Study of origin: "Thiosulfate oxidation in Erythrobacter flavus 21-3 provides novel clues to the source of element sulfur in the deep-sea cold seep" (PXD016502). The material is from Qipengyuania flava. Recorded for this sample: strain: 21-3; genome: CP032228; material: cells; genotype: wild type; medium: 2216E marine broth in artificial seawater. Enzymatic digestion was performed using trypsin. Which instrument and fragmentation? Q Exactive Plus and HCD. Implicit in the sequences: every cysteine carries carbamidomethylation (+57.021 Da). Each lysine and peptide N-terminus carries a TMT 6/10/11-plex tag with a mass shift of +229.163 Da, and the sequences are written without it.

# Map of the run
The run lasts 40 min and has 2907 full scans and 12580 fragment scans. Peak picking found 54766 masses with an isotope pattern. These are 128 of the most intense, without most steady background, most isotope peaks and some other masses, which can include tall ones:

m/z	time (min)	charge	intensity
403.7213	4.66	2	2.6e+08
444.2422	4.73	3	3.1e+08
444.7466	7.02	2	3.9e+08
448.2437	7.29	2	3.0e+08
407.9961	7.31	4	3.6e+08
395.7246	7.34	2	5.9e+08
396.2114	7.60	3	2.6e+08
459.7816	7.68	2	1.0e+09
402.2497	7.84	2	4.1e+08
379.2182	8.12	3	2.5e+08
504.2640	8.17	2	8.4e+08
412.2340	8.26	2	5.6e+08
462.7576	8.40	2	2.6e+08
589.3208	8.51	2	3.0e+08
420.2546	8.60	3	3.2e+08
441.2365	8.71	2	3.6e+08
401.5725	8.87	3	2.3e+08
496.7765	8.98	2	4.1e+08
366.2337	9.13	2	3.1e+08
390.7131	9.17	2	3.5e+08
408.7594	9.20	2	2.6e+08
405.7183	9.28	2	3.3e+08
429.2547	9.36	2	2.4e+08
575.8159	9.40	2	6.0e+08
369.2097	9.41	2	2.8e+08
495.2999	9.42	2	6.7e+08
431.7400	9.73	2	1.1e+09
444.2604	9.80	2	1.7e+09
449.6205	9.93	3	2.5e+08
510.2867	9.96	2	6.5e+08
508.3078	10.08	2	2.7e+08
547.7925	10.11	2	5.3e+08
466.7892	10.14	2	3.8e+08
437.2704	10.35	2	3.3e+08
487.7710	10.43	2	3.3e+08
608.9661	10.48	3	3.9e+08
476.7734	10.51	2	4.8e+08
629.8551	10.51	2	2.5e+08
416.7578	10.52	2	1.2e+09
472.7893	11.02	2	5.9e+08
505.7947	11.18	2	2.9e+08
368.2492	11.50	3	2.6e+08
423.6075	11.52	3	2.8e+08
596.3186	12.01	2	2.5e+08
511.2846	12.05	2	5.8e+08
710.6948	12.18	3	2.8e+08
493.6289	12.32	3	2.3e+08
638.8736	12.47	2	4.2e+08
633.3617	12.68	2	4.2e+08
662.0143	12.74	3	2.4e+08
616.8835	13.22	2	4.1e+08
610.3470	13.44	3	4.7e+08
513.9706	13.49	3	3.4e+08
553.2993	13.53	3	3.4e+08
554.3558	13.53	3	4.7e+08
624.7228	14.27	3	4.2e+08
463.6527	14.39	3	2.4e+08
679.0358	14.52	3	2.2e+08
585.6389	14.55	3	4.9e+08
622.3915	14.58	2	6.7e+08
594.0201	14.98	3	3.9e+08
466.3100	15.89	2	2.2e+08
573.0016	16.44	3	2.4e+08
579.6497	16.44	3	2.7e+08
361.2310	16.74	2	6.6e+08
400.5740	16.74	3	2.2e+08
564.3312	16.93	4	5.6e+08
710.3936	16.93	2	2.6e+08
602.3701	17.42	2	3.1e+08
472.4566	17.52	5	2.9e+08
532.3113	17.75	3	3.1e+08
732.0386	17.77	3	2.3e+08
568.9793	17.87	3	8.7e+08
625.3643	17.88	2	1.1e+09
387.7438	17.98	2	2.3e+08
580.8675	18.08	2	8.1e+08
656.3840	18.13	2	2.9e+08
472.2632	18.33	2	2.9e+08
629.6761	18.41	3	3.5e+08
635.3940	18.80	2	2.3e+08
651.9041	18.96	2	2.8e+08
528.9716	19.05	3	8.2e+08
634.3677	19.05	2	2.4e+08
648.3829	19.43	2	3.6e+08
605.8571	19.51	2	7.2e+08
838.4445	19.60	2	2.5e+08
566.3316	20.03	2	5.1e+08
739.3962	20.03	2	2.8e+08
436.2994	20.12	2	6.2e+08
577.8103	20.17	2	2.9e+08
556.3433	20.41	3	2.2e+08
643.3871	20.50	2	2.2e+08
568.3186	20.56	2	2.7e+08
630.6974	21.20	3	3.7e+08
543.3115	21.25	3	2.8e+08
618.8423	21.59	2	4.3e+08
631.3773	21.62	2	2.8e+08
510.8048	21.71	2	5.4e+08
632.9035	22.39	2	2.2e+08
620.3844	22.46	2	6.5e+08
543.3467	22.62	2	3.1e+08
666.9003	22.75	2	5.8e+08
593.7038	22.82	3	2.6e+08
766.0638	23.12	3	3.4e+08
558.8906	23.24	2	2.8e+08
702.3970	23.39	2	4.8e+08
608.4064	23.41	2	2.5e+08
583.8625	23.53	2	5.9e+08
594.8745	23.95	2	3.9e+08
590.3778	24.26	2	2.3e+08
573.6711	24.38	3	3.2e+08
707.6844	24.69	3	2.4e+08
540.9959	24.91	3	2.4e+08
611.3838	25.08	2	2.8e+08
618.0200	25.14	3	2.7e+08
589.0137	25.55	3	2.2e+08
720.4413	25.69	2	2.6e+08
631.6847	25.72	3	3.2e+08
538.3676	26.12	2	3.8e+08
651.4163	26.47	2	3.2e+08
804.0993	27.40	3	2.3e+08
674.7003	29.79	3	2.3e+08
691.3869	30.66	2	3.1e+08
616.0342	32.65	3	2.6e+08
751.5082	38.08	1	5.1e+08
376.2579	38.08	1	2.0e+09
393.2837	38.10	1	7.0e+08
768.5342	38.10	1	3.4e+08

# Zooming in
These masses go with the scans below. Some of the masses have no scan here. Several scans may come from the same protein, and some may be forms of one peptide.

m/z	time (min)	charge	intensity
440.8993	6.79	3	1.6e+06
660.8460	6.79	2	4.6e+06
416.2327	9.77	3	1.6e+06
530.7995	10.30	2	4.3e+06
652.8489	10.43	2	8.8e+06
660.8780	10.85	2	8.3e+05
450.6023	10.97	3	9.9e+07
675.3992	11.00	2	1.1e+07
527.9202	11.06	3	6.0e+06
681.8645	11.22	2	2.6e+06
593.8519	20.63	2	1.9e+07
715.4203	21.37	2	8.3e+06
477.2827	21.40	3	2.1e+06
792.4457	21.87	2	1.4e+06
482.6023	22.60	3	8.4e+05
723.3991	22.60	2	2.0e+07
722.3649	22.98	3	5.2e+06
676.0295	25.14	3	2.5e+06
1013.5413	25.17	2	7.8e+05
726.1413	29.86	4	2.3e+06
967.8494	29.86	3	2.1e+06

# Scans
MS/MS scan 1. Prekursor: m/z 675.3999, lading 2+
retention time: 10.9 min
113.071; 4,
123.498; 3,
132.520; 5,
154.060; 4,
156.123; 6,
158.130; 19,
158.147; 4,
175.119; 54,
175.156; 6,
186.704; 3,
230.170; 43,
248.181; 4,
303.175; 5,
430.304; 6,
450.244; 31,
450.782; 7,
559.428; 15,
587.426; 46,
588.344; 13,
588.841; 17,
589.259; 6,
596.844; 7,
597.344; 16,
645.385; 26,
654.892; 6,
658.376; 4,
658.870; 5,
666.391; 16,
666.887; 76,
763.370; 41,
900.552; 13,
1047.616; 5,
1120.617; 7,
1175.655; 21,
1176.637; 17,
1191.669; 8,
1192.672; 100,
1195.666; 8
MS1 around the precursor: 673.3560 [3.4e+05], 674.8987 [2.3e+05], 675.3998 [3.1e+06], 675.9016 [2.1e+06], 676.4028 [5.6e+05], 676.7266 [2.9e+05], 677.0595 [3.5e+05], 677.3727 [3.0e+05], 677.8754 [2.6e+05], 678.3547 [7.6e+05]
Sequence: KPSEFQR 0.90
What each peak is: 175.119 -> y1, 230.170 -> cleaved tag, 303.175 -> y2, 450.244 -> y3, 450.782 -> b4 2+, 559.428 -> a1, 587.426 -> b1, 588.344 -> b6 2+, 588.841 -> b6 2+ M+1, 589.259 -> internal PSEFQ, 666.391 -> precursor-H2O 2+, 666.887 -> precursor-NH3 2+, 763.370 -> y6, 900.552 -> b4, 1047.616 -> b5

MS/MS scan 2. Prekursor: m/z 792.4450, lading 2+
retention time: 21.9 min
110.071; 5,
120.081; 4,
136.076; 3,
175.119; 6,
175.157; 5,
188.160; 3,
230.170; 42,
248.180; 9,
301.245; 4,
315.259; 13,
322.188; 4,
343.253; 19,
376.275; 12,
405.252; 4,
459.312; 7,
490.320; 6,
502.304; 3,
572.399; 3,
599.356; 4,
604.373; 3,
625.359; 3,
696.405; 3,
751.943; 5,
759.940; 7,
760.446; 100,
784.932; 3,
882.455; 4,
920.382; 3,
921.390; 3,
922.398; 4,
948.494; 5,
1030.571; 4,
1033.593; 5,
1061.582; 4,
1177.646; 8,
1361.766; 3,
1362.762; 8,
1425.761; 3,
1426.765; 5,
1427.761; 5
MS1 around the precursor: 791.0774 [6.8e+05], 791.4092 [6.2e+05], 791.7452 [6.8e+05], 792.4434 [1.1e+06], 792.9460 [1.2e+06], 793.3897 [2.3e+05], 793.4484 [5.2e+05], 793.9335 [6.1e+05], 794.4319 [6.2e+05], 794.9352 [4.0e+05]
Sequence: IFGGTNEIM(ox)K 0.99
What each peak is: 120.081 -> imm F, 230.170 -> cleaved tag, 315.259 -> a1, 343.253 -> b1, 376.275 -> y1, 459.312 -> y2-CH4SO, 490.320 -> b2, 572.399 -> y3-CH4SO, 760.446 -> precursor-CH4SO 2+, 948.494 -> b7, 1030.571 -> y8-CH4SO, 1061.582 -> b8, 1177.646 -> y9-CH4SO

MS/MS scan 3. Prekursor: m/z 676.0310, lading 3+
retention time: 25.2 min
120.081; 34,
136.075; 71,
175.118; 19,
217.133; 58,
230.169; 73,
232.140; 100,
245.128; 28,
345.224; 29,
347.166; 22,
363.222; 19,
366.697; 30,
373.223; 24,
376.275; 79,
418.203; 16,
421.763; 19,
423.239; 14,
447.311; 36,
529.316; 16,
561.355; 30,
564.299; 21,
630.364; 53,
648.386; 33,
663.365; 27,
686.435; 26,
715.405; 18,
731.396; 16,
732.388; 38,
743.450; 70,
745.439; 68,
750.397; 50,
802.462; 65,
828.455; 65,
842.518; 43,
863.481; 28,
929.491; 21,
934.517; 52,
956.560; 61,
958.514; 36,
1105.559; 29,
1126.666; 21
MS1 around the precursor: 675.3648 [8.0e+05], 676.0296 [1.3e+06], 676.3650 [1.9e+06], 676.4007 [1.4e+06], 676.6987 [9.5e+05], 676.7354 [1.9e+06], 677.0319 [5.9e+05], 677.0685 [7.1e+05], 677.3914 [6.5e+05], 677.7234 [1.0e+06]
Sequence: NYGVSLAYTPTVLAN(deam)GR 0.99
What each peak is: 136.075 -> imm Y, 175.118 -> y1, 230.169 -> cleaved tag, 232.140 -> y2, 347.166 -> y3, 418.203 -> y4, 564.299 -> b3, 663.365 -> b4, 731.396 -> y7, 732.388 -> b5-H2O, 750.397 -> b5, 828.455 -> y8, 863.481 -> b6, 934.517 -> b7

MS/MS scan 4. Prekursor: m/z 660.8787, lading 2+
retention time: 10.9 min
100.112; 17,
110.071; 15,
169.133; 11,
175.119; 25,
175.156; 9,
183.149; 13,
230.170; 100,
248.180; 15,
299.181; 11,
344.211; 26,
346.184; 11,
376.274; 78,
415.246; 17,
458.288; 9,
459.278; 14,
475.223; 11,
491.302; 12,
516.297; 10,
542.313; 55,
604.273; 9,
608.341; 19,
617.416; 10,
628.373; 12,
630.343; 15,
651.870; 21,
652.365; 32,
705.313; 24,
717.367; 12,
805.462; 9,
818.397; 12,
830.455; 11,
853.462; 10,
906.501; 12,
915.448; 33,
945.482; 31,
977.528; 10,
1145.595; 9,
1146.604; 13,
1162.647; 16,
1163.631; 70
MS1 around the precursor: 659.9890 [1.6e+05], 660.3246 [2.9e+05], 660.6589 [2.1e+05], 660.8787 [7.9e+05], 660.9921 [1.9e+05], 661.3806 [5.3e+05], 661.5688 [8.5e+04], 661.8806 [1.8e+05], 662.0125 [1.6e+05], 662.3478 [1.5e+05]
Sequence: NATNSIDK 0.99
What each peak is: 230.170 -> cleaved tag, 344.211 -> b1, 376.274 -> y1, 415.246 -> b2, 491.302 -> y2, 516.297 -> b3, 630.343 -> b4, 651.870 -> precursor-H2O 2+, 652.365 -> precursor-NH3 2+, 717.367 -> b5, 805.462 -> y5, 830.455 -> b6, 906.501 -> y6, 945.482 -> b7, 977.528 -> y7

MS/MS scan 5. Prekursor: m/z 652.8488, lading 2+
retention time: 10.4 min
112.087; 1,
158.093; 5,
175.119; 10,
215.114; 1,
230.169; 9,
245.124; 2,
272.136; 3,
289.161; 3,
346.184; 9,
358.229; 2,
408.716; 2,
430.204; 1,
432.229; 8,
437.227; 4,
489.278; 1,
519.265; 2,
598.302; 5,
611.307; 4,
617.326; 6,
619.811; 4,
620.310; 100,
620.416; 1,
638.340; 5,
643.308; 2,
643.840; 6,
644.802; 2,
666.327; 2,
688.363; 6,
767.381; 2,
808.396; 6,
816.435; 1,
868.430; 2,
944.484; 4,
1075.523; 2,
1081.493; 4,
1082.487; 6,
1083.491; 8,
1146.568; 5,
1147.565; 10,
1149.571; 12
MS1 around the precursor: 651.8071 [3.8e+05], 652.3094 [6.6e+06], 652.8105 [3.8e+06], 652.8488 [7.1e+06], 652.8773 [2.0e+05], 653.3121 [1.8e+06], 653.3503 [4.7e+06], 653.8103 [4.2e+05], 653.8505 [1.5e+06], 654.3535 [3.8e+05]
Sequence: GAMQAAGGAVSR 0.99
What each peak is: 112.087 -> imm R-NH3, 158.093 -> y1-NH3, 175.119 -> y1, 230.169 -> cleaved tag, 245.124 -> y2-NH3, 358.229 -> b2, 408.716 -> y9 2+, 489.278 -> b3, 617.326 -> b4, 643.840 -> precursor-H2O 2+, 688.363 -> b5, 816.435 -> b7, 944.484 -> b9
Apparently also in the isolation window: SDSFTTM(ox)GGR/2 at m/z 652.31, with 289.161 -> y3, 432.229 -> b2, 519.265 -> b3, 666.327 -> b4, 767.381 -> b5, 868.430 -> b6

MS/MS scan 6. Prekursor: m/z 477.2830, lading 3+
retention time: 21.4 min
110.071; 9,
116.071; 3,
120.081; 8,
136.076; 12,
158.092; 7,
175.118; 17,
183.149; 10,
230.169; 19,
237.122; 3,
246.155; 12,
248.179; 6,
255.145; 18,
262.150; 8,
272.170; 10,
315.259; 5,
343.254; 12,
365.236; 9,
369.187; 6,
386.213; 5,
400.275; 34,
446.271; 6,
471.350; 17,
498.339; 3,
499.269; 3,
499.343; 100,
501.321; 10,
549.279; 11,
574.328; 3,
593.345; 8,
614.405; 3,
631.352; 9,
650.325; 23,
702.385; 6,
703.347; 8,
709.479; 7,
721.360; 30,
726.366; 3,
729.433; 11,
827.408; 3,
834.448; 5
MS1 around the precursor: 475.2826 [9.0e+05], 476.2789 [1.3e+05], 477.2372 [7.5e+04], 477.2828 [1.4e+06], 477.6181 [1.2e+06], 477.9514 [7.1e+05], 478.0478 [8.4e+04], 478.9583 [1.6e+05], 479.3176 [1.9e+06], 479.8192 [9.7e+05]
Sequence: IGVPIATYNPR 0.99
What each peak is: 136.076 -> imm Y, 158.092 -> y1-NH3, 175.118 -> y1, 230.169 -> cleaved tag, 255.145 -> y2-NH3, 272.170 -> y2, 315.259 -> a1, 343.254 -> b1, 369.187 -> y3-NH3, 386.213 -> y3, 400.275 -> b2, 471.350 -> a3, 499.343 -> b3, 549.279 -> y4, 650.325 -> y5, 703.347 -> y6-H2O, 709.479 -> b5, 721.360 -> y6, 834.448 -> y7

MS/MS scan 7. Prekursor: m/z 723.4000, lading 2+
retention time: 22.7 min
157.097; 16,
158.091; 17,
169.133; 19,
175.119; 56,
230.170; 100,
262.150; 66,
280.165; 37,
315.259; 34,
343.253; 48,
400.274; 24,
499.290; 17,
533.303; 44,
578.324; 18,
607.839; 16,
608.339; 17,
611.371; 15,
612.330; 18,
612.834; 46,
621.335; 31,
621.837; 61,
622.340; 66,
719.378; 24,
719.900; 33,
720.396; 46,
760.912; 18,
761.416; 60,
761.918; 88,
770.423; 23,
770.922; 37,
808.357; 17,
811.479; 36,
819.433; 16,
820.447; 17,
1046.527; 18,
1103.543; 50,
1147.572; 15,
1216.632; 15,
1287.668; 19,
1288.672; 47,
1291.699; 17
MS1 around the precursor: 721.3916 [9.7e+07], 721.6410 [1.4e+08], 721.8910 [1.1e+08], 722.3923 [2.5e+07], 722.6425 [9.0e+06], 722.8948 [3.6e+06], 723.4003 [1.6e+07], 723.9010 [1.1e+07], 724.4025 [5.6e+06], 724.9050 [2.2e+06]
Sequence: LGPNISPFESR 0.99
What each peak is: 158.091 -> y1-NH3, 175.119 -> y1, 230.170 -> cleaved tag, 262.150 -> y2, 315.259 -> a1, 343.253 -> b1, 400.274 -> b2, 611.371 -> b4, 811.479 -> b6, 1046.527 -> y9, 1103.543 -> y10

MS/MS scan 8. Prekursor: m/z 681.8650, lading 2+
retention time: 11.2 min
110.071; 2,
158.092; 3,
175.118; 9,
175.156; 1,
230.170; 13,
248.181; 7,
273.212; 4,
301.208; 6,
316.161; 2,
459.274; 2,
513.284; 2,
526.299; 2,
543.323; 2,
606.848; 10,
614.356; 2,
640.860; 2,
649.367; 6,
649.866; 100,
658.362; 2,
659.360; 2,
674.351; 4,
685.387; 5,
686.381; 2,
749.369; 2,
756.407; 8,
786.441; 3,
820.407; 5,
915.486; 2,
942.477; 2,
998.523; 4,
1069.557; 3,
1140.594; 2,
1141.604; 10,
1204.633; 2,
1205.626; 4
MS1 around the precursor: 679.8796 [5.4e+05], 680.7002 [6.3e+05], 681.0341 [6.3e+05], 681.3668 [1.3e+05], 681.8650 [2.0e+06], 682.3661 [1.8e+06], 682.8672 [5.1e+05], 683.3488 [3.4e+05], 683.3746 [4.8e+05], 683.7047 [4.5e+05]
Sequence: AM(ox)ETAAPLSAR 0.99
What each peak is: 158.092 -> y1-NH3, 175.118 -> y1, 230.170 -> cleaved tag, 273.212 -> a1, 301.208 -> b1, 316.161 -> y3-NH3, 513.284 -> b3-CH4SO, 526.299 -> y5-NH3, 543.323 -> y5, 614.356 -> y6, 649.866 -> precursor-CH4SO 2+, 685.387 -> y7, 749.369 -> b5, 756.407 -> b6-CH4SO, 786.441 -> y8, 820.407 -> b6, 915.486 -> y9, 998.523 -> y10-CH4SO

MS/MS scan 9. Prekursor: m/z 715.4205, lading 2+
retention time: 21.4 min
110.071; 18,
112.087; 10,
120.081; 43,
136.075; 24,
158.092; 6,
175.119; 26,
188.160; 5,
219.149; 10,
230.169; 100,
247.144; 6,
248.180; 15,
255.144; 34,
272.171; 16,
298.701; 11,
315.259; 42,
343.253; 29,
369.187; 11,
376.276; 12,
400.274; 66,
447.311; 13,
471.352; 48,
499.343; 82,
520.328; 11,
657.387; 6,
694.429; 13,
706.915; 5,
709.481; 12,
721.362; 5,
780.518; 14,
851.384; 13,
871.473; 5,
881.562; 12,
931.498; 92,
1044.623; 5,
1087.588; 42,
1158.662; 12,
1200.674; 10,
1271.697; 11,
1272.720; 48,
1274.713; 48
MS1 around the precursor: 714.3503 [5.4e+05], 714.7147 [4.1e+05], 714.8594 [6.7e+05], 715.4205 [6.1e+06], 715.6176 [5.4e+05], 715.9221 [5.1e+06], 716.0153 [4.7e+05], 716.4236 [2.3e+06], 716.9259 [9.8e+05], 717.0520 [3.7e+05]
Same neutral mass as scan 6, in a different charge state and at about the same time. The peaks in common include that scan's b1, b2, b3, b5, y1, y2 and y6.
Sequence: IGVPIATYNPR 0.99
What each peak is: 112.087 -> imm R-NH3, 136.075 -> imm Y, 158.092 -> y1-NH3, 175.119 -> y1, 230.169 -> cleaved tag, 255.144 -> y2-NH3, 272.171 -> y2, 315.259 -> a1, 343.253 -> b1, 369.187 -> y3-NH3, 400.274 -> b2, 471.352 -> a3, 499.343 -> b3, 706.915 -> precursor-NH3 2+, 709.481 -> b5, 721.362 -> y6, 780.518 -> b6, 881.562 -> b7, 931.498 -> y8, 1044.623 -> b8, 1087.588 -> y10, 1158.662 -> b9

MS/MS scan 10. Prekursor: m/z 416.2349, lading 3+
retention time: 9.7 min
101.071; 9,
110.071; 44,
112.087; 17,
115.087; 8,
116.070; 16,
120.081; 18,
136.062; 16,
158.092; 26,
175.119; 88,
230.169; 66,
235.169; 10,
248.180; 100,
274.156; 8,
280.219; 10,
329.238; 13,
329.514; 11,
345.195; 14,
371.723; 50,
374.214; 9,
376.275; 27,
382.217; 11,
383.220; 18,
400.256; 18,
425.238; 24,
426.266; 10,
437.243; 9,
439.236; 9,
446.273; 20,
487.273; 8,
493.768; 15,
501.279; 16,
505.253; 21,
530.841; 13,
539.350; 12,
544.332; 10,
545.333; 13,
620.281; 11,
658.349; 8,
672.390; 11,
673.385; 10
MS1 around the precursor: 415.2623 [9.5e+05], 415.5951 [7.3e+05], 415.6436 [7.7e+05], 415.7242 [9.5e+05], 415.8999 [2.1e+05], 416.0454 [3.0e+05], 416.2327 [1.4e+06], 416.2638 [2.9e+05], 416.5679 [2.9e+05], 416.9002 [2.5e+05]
Sequence: RGIADMQAR 0.99
What each peak is: 101.071 -> imm Q, 112.087 -> imm R-NH3, 158.092 -> y1-NH3, 175.119 -> y1, 230.169 -> cleaved tag, 371.723 -> b5 2+, 374.214 -> y3, 426.266 -> b2-NH3, 437.243 -> b6 2+, 505.253 -> y4, 539.350 -> b3-NH3, 620.281 -> y5

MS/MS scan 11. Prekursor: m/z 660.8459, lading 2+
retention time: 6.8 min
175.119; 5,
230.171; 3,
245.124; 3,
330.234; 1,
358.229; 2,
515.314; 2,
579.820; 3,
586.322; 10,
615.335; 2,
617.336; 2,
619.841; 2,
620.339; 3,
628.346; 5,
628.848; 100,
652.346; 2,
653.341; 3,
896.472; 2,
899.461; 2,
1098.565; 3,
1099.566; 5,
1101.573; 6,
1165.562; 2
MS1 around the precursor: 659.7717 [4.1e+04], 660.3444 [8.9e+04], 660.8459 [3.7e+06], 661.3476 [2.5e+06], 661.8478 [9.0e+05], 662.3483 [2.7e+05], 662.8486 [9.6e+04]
Sequence: GAM(ox)QAAGGAVSR 0.90
What each peak is: 175.119 -> y1, 230.171 -> cleaved tag, 245.124 -> y2-NH3, 330.234 -> a2, 358.229 -> b2, 617.336 -> y7, 628.848 -> precursor-CH4SO 2+, 652.346 -> precursor-NH3 2+

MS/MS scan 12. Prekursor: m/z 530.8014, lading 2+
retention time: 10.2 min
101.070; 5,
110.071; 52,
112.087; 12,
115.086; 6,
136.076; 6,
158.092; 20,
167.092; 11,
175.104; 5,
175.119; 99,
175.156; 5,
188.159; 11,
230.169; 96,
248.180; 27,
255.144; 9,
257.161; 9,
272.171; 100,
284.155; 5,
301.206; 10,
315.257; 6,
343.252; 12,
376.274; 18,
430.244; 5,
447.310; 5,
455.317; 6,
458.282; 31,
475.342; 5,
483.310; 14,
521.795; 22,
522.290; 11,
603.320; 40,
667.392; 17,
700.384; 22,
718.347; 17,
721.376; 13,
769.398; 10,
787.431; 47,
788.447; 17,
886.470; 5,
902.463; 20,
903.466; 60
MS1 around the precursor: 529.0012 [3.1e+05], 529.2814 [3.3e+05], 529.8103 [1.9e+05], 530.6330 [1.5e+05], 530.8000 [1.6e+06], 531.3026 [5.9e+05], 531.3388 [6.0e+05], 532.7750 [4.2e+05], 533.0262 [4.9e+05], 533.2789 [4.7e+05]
Sequence: IDANGSVR 0.98
What each peak is: 112.087 -> imm R-NH3, 158.092 -> y1-NH3, 175.119 -> y1, 230.169 -> cleaved tag, 257.161 -> y2-NH3, 315.257 -> a1, 343.252 -> b1, 458.282 -> b2, 521.795 -> precursor-H2O 2+, 522.290 -> precursor-NH3 2+, 603.320 -> y6, 700.384 -> b5, 718.347 -> y7, 769.398 -> b6-H2O, 886.470 -> b7

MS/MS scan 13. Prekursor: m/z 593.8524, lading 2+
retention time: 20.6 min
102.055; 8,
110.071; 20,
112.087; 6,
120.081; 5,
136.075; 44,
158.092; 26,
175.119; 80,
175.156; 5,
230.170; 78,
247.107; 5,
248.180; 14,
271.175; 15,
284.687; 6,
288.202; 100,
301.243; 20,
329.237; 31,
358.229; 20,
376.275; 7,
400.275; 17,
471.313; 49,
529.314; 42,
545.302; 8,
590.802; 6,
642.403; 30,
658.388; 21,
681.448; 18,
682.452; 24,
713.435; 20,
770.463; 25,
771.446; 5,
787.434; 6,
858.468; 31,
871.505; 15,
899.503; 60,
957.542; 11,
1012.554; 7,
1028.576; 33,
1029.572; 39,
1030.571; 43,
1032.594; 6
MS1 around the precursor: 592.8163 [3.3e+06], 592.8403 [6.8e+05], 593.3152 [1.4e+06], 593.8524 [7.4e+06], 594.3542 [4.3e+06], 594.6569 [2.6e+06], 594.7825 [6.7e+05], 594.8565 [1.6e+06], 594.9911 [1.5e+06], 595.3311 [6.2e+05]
Sequence: VAELAGEIR 0.99
What each peak is: 102.055 -> imm E, 112.087 -> imm R-NH3, 158.092 -> y1-NH3, 175.119 -> y1, 230.170 -> cleaved tag, 271.175 -> y2-NH3, 288.202 -> y2, 301.243 -> a1, 329.237 -> b1, 400.275 -> b2, 529.314 -> b3, 545.302 -> y5, 642.403 -> b4, 658.388 -> y6, 713.435 -> b5, 770.463 -> b6, 787.434 -> y7, 858.468 -> y8, 871.505 -> a7, 899.503 -> b7

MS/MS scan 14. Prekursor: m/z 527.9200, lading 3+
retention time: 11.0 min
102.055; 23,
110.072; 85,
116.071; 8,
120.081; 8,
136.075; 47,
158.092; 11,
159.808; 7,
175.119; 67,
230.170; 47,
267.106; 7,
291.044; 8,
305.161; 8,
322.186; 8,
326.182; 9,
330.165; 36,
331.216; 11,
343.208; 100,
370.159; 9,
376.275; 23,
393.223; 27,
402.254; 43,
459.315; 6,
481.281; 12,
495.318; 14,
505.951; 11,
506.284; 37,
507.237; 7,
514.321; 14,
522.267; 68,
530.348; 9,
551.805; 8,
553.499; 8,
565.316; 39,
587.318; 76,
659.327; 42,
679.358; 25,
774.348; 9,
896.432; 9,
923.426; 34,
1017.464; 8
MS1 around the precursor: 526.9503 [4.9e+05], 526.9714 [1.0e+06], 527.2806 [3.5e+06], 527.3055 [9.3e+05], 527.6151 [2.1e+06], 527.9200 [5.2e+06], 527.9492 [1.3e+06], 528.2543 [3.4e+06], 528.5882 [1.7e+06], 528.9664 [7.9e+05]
Sequence: TAYNEDHEAFR 0.99
What each peak is: 102.055 -> imm E, 110.072 -> imm H, 120.081 -> imm F, 136.075 -> imm Y, 158.092 -> y1-NH3, 175.119 -> y1, 230.170 -> cleaved tag, 267.106 -> internal HE, 305.161 -> y2-NH3, 322.186 -> y2, 330.165 -> y5 2+, 331.216 -> b1, 393.223 -> y3, 402.254 -> b2, 522.267 -> y4, 565.316 -> b3, 659.327 -> y5, 679.358 -> b4, 774.348 -> y6, 923.426 -> b6

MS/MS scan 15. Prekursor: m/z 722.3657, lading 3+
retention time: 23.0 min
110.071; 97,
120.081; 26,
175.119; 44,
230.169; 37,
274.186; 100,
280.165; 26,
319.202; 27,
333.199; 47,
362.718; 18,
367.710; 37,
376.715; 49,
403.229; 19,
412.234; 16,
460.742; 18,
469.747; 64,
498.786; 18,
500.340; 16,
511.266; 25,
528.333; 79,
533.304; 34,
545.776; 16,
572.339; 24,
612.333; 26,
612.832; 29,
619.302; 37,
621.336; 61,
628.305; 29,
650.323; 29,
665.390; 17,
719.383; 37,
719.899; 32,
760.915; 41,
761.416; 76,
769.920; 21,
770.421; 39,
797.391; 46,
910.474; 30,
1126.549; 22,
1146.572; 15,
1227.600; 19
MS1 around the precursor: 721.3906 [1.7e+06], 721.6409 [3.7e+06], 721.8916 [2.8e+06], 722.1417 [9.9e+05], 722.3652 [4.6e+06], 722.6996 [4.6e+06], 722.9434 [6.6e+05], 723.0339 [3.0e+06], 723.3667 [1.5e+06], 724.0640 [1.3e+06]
Sequence: IGQHSADTSELFFNDVR 0.99
What each peak is: 110.071 -> imm H, 120.081 -> imm F, 175.119 -> y1, 230.169 -> cleaved tag, 274.186 -> y2, 333.199 -> b4 2+, 367.710 -> b5-H2O 2+, 376.715 -> b5 2+, 403.229 -> b6-H2O 2+, 412.234 -> b6 2+, 460.742 -> b7-H2O 2+, 469.747 -> b7 2+, 500.340 -> a3, 511.266 -> b8-H2O 2+, 528.333 -> b3, 619.302 -> b10-H2O 2+, 628.305 -> b10 2+, 650.323 -> y5, 665.390 -> b4, 797.391 -> y6, 910.474 -> y7, 1227.600 -> y10

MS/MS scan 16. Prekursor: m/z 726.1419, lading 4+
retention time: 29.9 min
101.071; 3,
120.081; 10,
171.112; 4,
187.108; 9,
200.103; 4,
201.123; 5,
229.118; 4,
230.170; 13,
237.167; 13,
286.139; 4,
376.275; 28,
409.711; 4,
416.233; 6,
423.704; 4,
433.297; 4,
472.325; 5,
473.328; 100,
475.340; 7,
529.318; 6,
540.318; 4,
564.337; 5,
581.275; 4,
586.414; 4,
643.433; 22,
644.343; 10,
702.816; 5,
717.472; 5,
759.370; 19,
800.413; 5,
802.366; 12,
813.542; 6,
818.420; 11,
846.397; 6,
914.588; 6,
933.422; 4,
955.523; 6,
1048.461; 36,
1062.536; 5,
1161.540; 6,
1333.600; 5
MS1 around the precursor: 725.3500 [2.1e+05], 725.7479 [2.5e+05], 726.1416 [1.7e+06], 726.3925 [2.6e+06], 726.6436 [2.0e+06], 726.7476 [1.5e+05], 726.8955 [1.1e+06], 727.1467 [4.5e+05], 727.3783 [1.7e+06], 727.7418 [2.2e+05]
Sequence: ADLDDSSDLGDAQAVSVVTGLGLPK 0.99
What each peak is: 101.071 -> imm Q, 171.112 -> internal LG, 187.108 -> internal VS, 200.103 -> internal AQ, 201.123 -> internal VT, 229.118 -> internal DL, 230.170 -> cleaved tag, 237.167 -> y2 2+, 286.139 -> internal DLG, 376.275 -> y1, 416.233 -> b2, 473.328 -> y2, 529.318 -> b3, 586.414 -> y3, 643.433 -> y4, 644.343 -> b4, 759.370 -> b5, 813.542 -> y6, 846.397 -> b6, 914.588 -> y7, 1048.461 -> b8, 1161.540 -> b9, 1333.600 -> b11

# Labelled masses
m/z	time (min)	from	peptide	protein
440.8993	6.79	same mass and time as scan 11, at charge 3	GAM(ox)QAAGGAVSR	mnmE
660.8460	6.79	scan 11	GAM(ox)QAAGGAVSR	mnmE
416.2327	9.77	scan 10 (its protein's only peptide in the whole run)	RGIADMQAR	N-acetyltransferase (A0A3T1CFD2) (rests on one peptide)
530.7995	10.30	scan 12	IDANGSVR	Histidine phosphatase family protein (A0A5P6NA07)
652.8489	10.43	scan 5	GAMQAAGGAVSR	mnmE
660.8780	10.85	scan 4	NATNSIDK	BON domain-containing protein (A0A3T1CGY1)
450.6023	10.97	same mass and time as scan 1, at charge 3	KPSEFQR	BON domain-containing protein (A0A3T1CGY1)
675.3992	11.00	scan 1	KPSEFQR	BON domain-containing protein (A0A3T1CGY1)
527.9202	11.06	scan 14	TAYNEDHEAFR	Acyl-CoA dehydrogenase (A0A3T1CKW0)
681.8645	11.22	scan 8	AM(ox)ETAAPLSAR	Histidine phosphatase family protein (A0A5P6NA07)
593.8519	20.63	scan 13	VAELAGEIR	mnmE
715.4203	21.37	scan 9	IGVPIATYNPR	Histidine phosphatase family protein (A0A5P6NA07)
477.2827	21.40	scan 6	IGVPIATYNPR	Histidine phosphatase family protein (A0A5P6NA07)
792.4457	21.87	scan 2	IFGGTNEIM(ox)K	Acyl-CoA dehydrogenase (A0A3T1CKW0)
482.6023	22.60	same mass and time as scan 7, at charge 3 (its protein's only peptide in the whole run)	LGPNISPFESR	Right handed beta helix domain-containing protein (A0A3T1CFJ4) (rests on one peptide)
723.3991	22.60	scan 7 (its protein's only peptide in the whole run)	LGPNISPFESR	Right handed beta helix domain-containing protein (A0A3T1CFJ4) (rests on one peptide)
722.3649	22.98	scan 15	IGQHSADTSELFFNDVR	Acyl-CoA dehydrogenase (A0A3T1CKW0)
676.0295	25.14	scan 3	NYGVSLAYTPTVLAN(deam)GR	BON domain-containing protein (A0A3T1CGY1)
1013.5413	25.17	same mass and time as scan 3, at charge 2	NYGVSLAYTPTVLAN(deam)GR	BON domain-containing protein (A0A3T1CGY1)
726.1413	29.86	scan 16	ADLDDSSDLGDAQAVSVVTGLGLPK	mnmE
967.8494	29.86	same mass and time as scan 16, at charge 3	ADLDDSSDLGDAQAVSVVTGLGLPK	mnmE

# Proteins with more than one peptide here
- Scans 1, 3 and 4: 3 peptides of BON domain-containing protein (EKJ_10470, A0A3T1CGY1, Qipengyuania flava). These scans cover residues 328-344, 398-405 and 457-463 of its 528 residues.
- Scans 2, 14 and 15: 3 peptides of Acyl-CoA dehydrogenase (D0Y83_14580, A0A3T1CKW0, Qipengyuania flava). These scans cover residues 8-18, 205-221 and 364-373 of its 380 residues.
- Scans 5, 11, 13 and 16: 3 peptides of tRNA modification GTPase MnmE (mnmE, A0A5P6N8J7, Qipengyuania flava). These scans cover residues 141-152, 191-199 and 317-341 of its 424 residues.
- Scans 6, 8, 9 and 12: 3 peptides of Histidine phosphatase family protein (D0Y83_05595, A0A5P6NA07, Qipengyuania flava). These scans cover residues 87-108 and 159-166 of its 171 residues.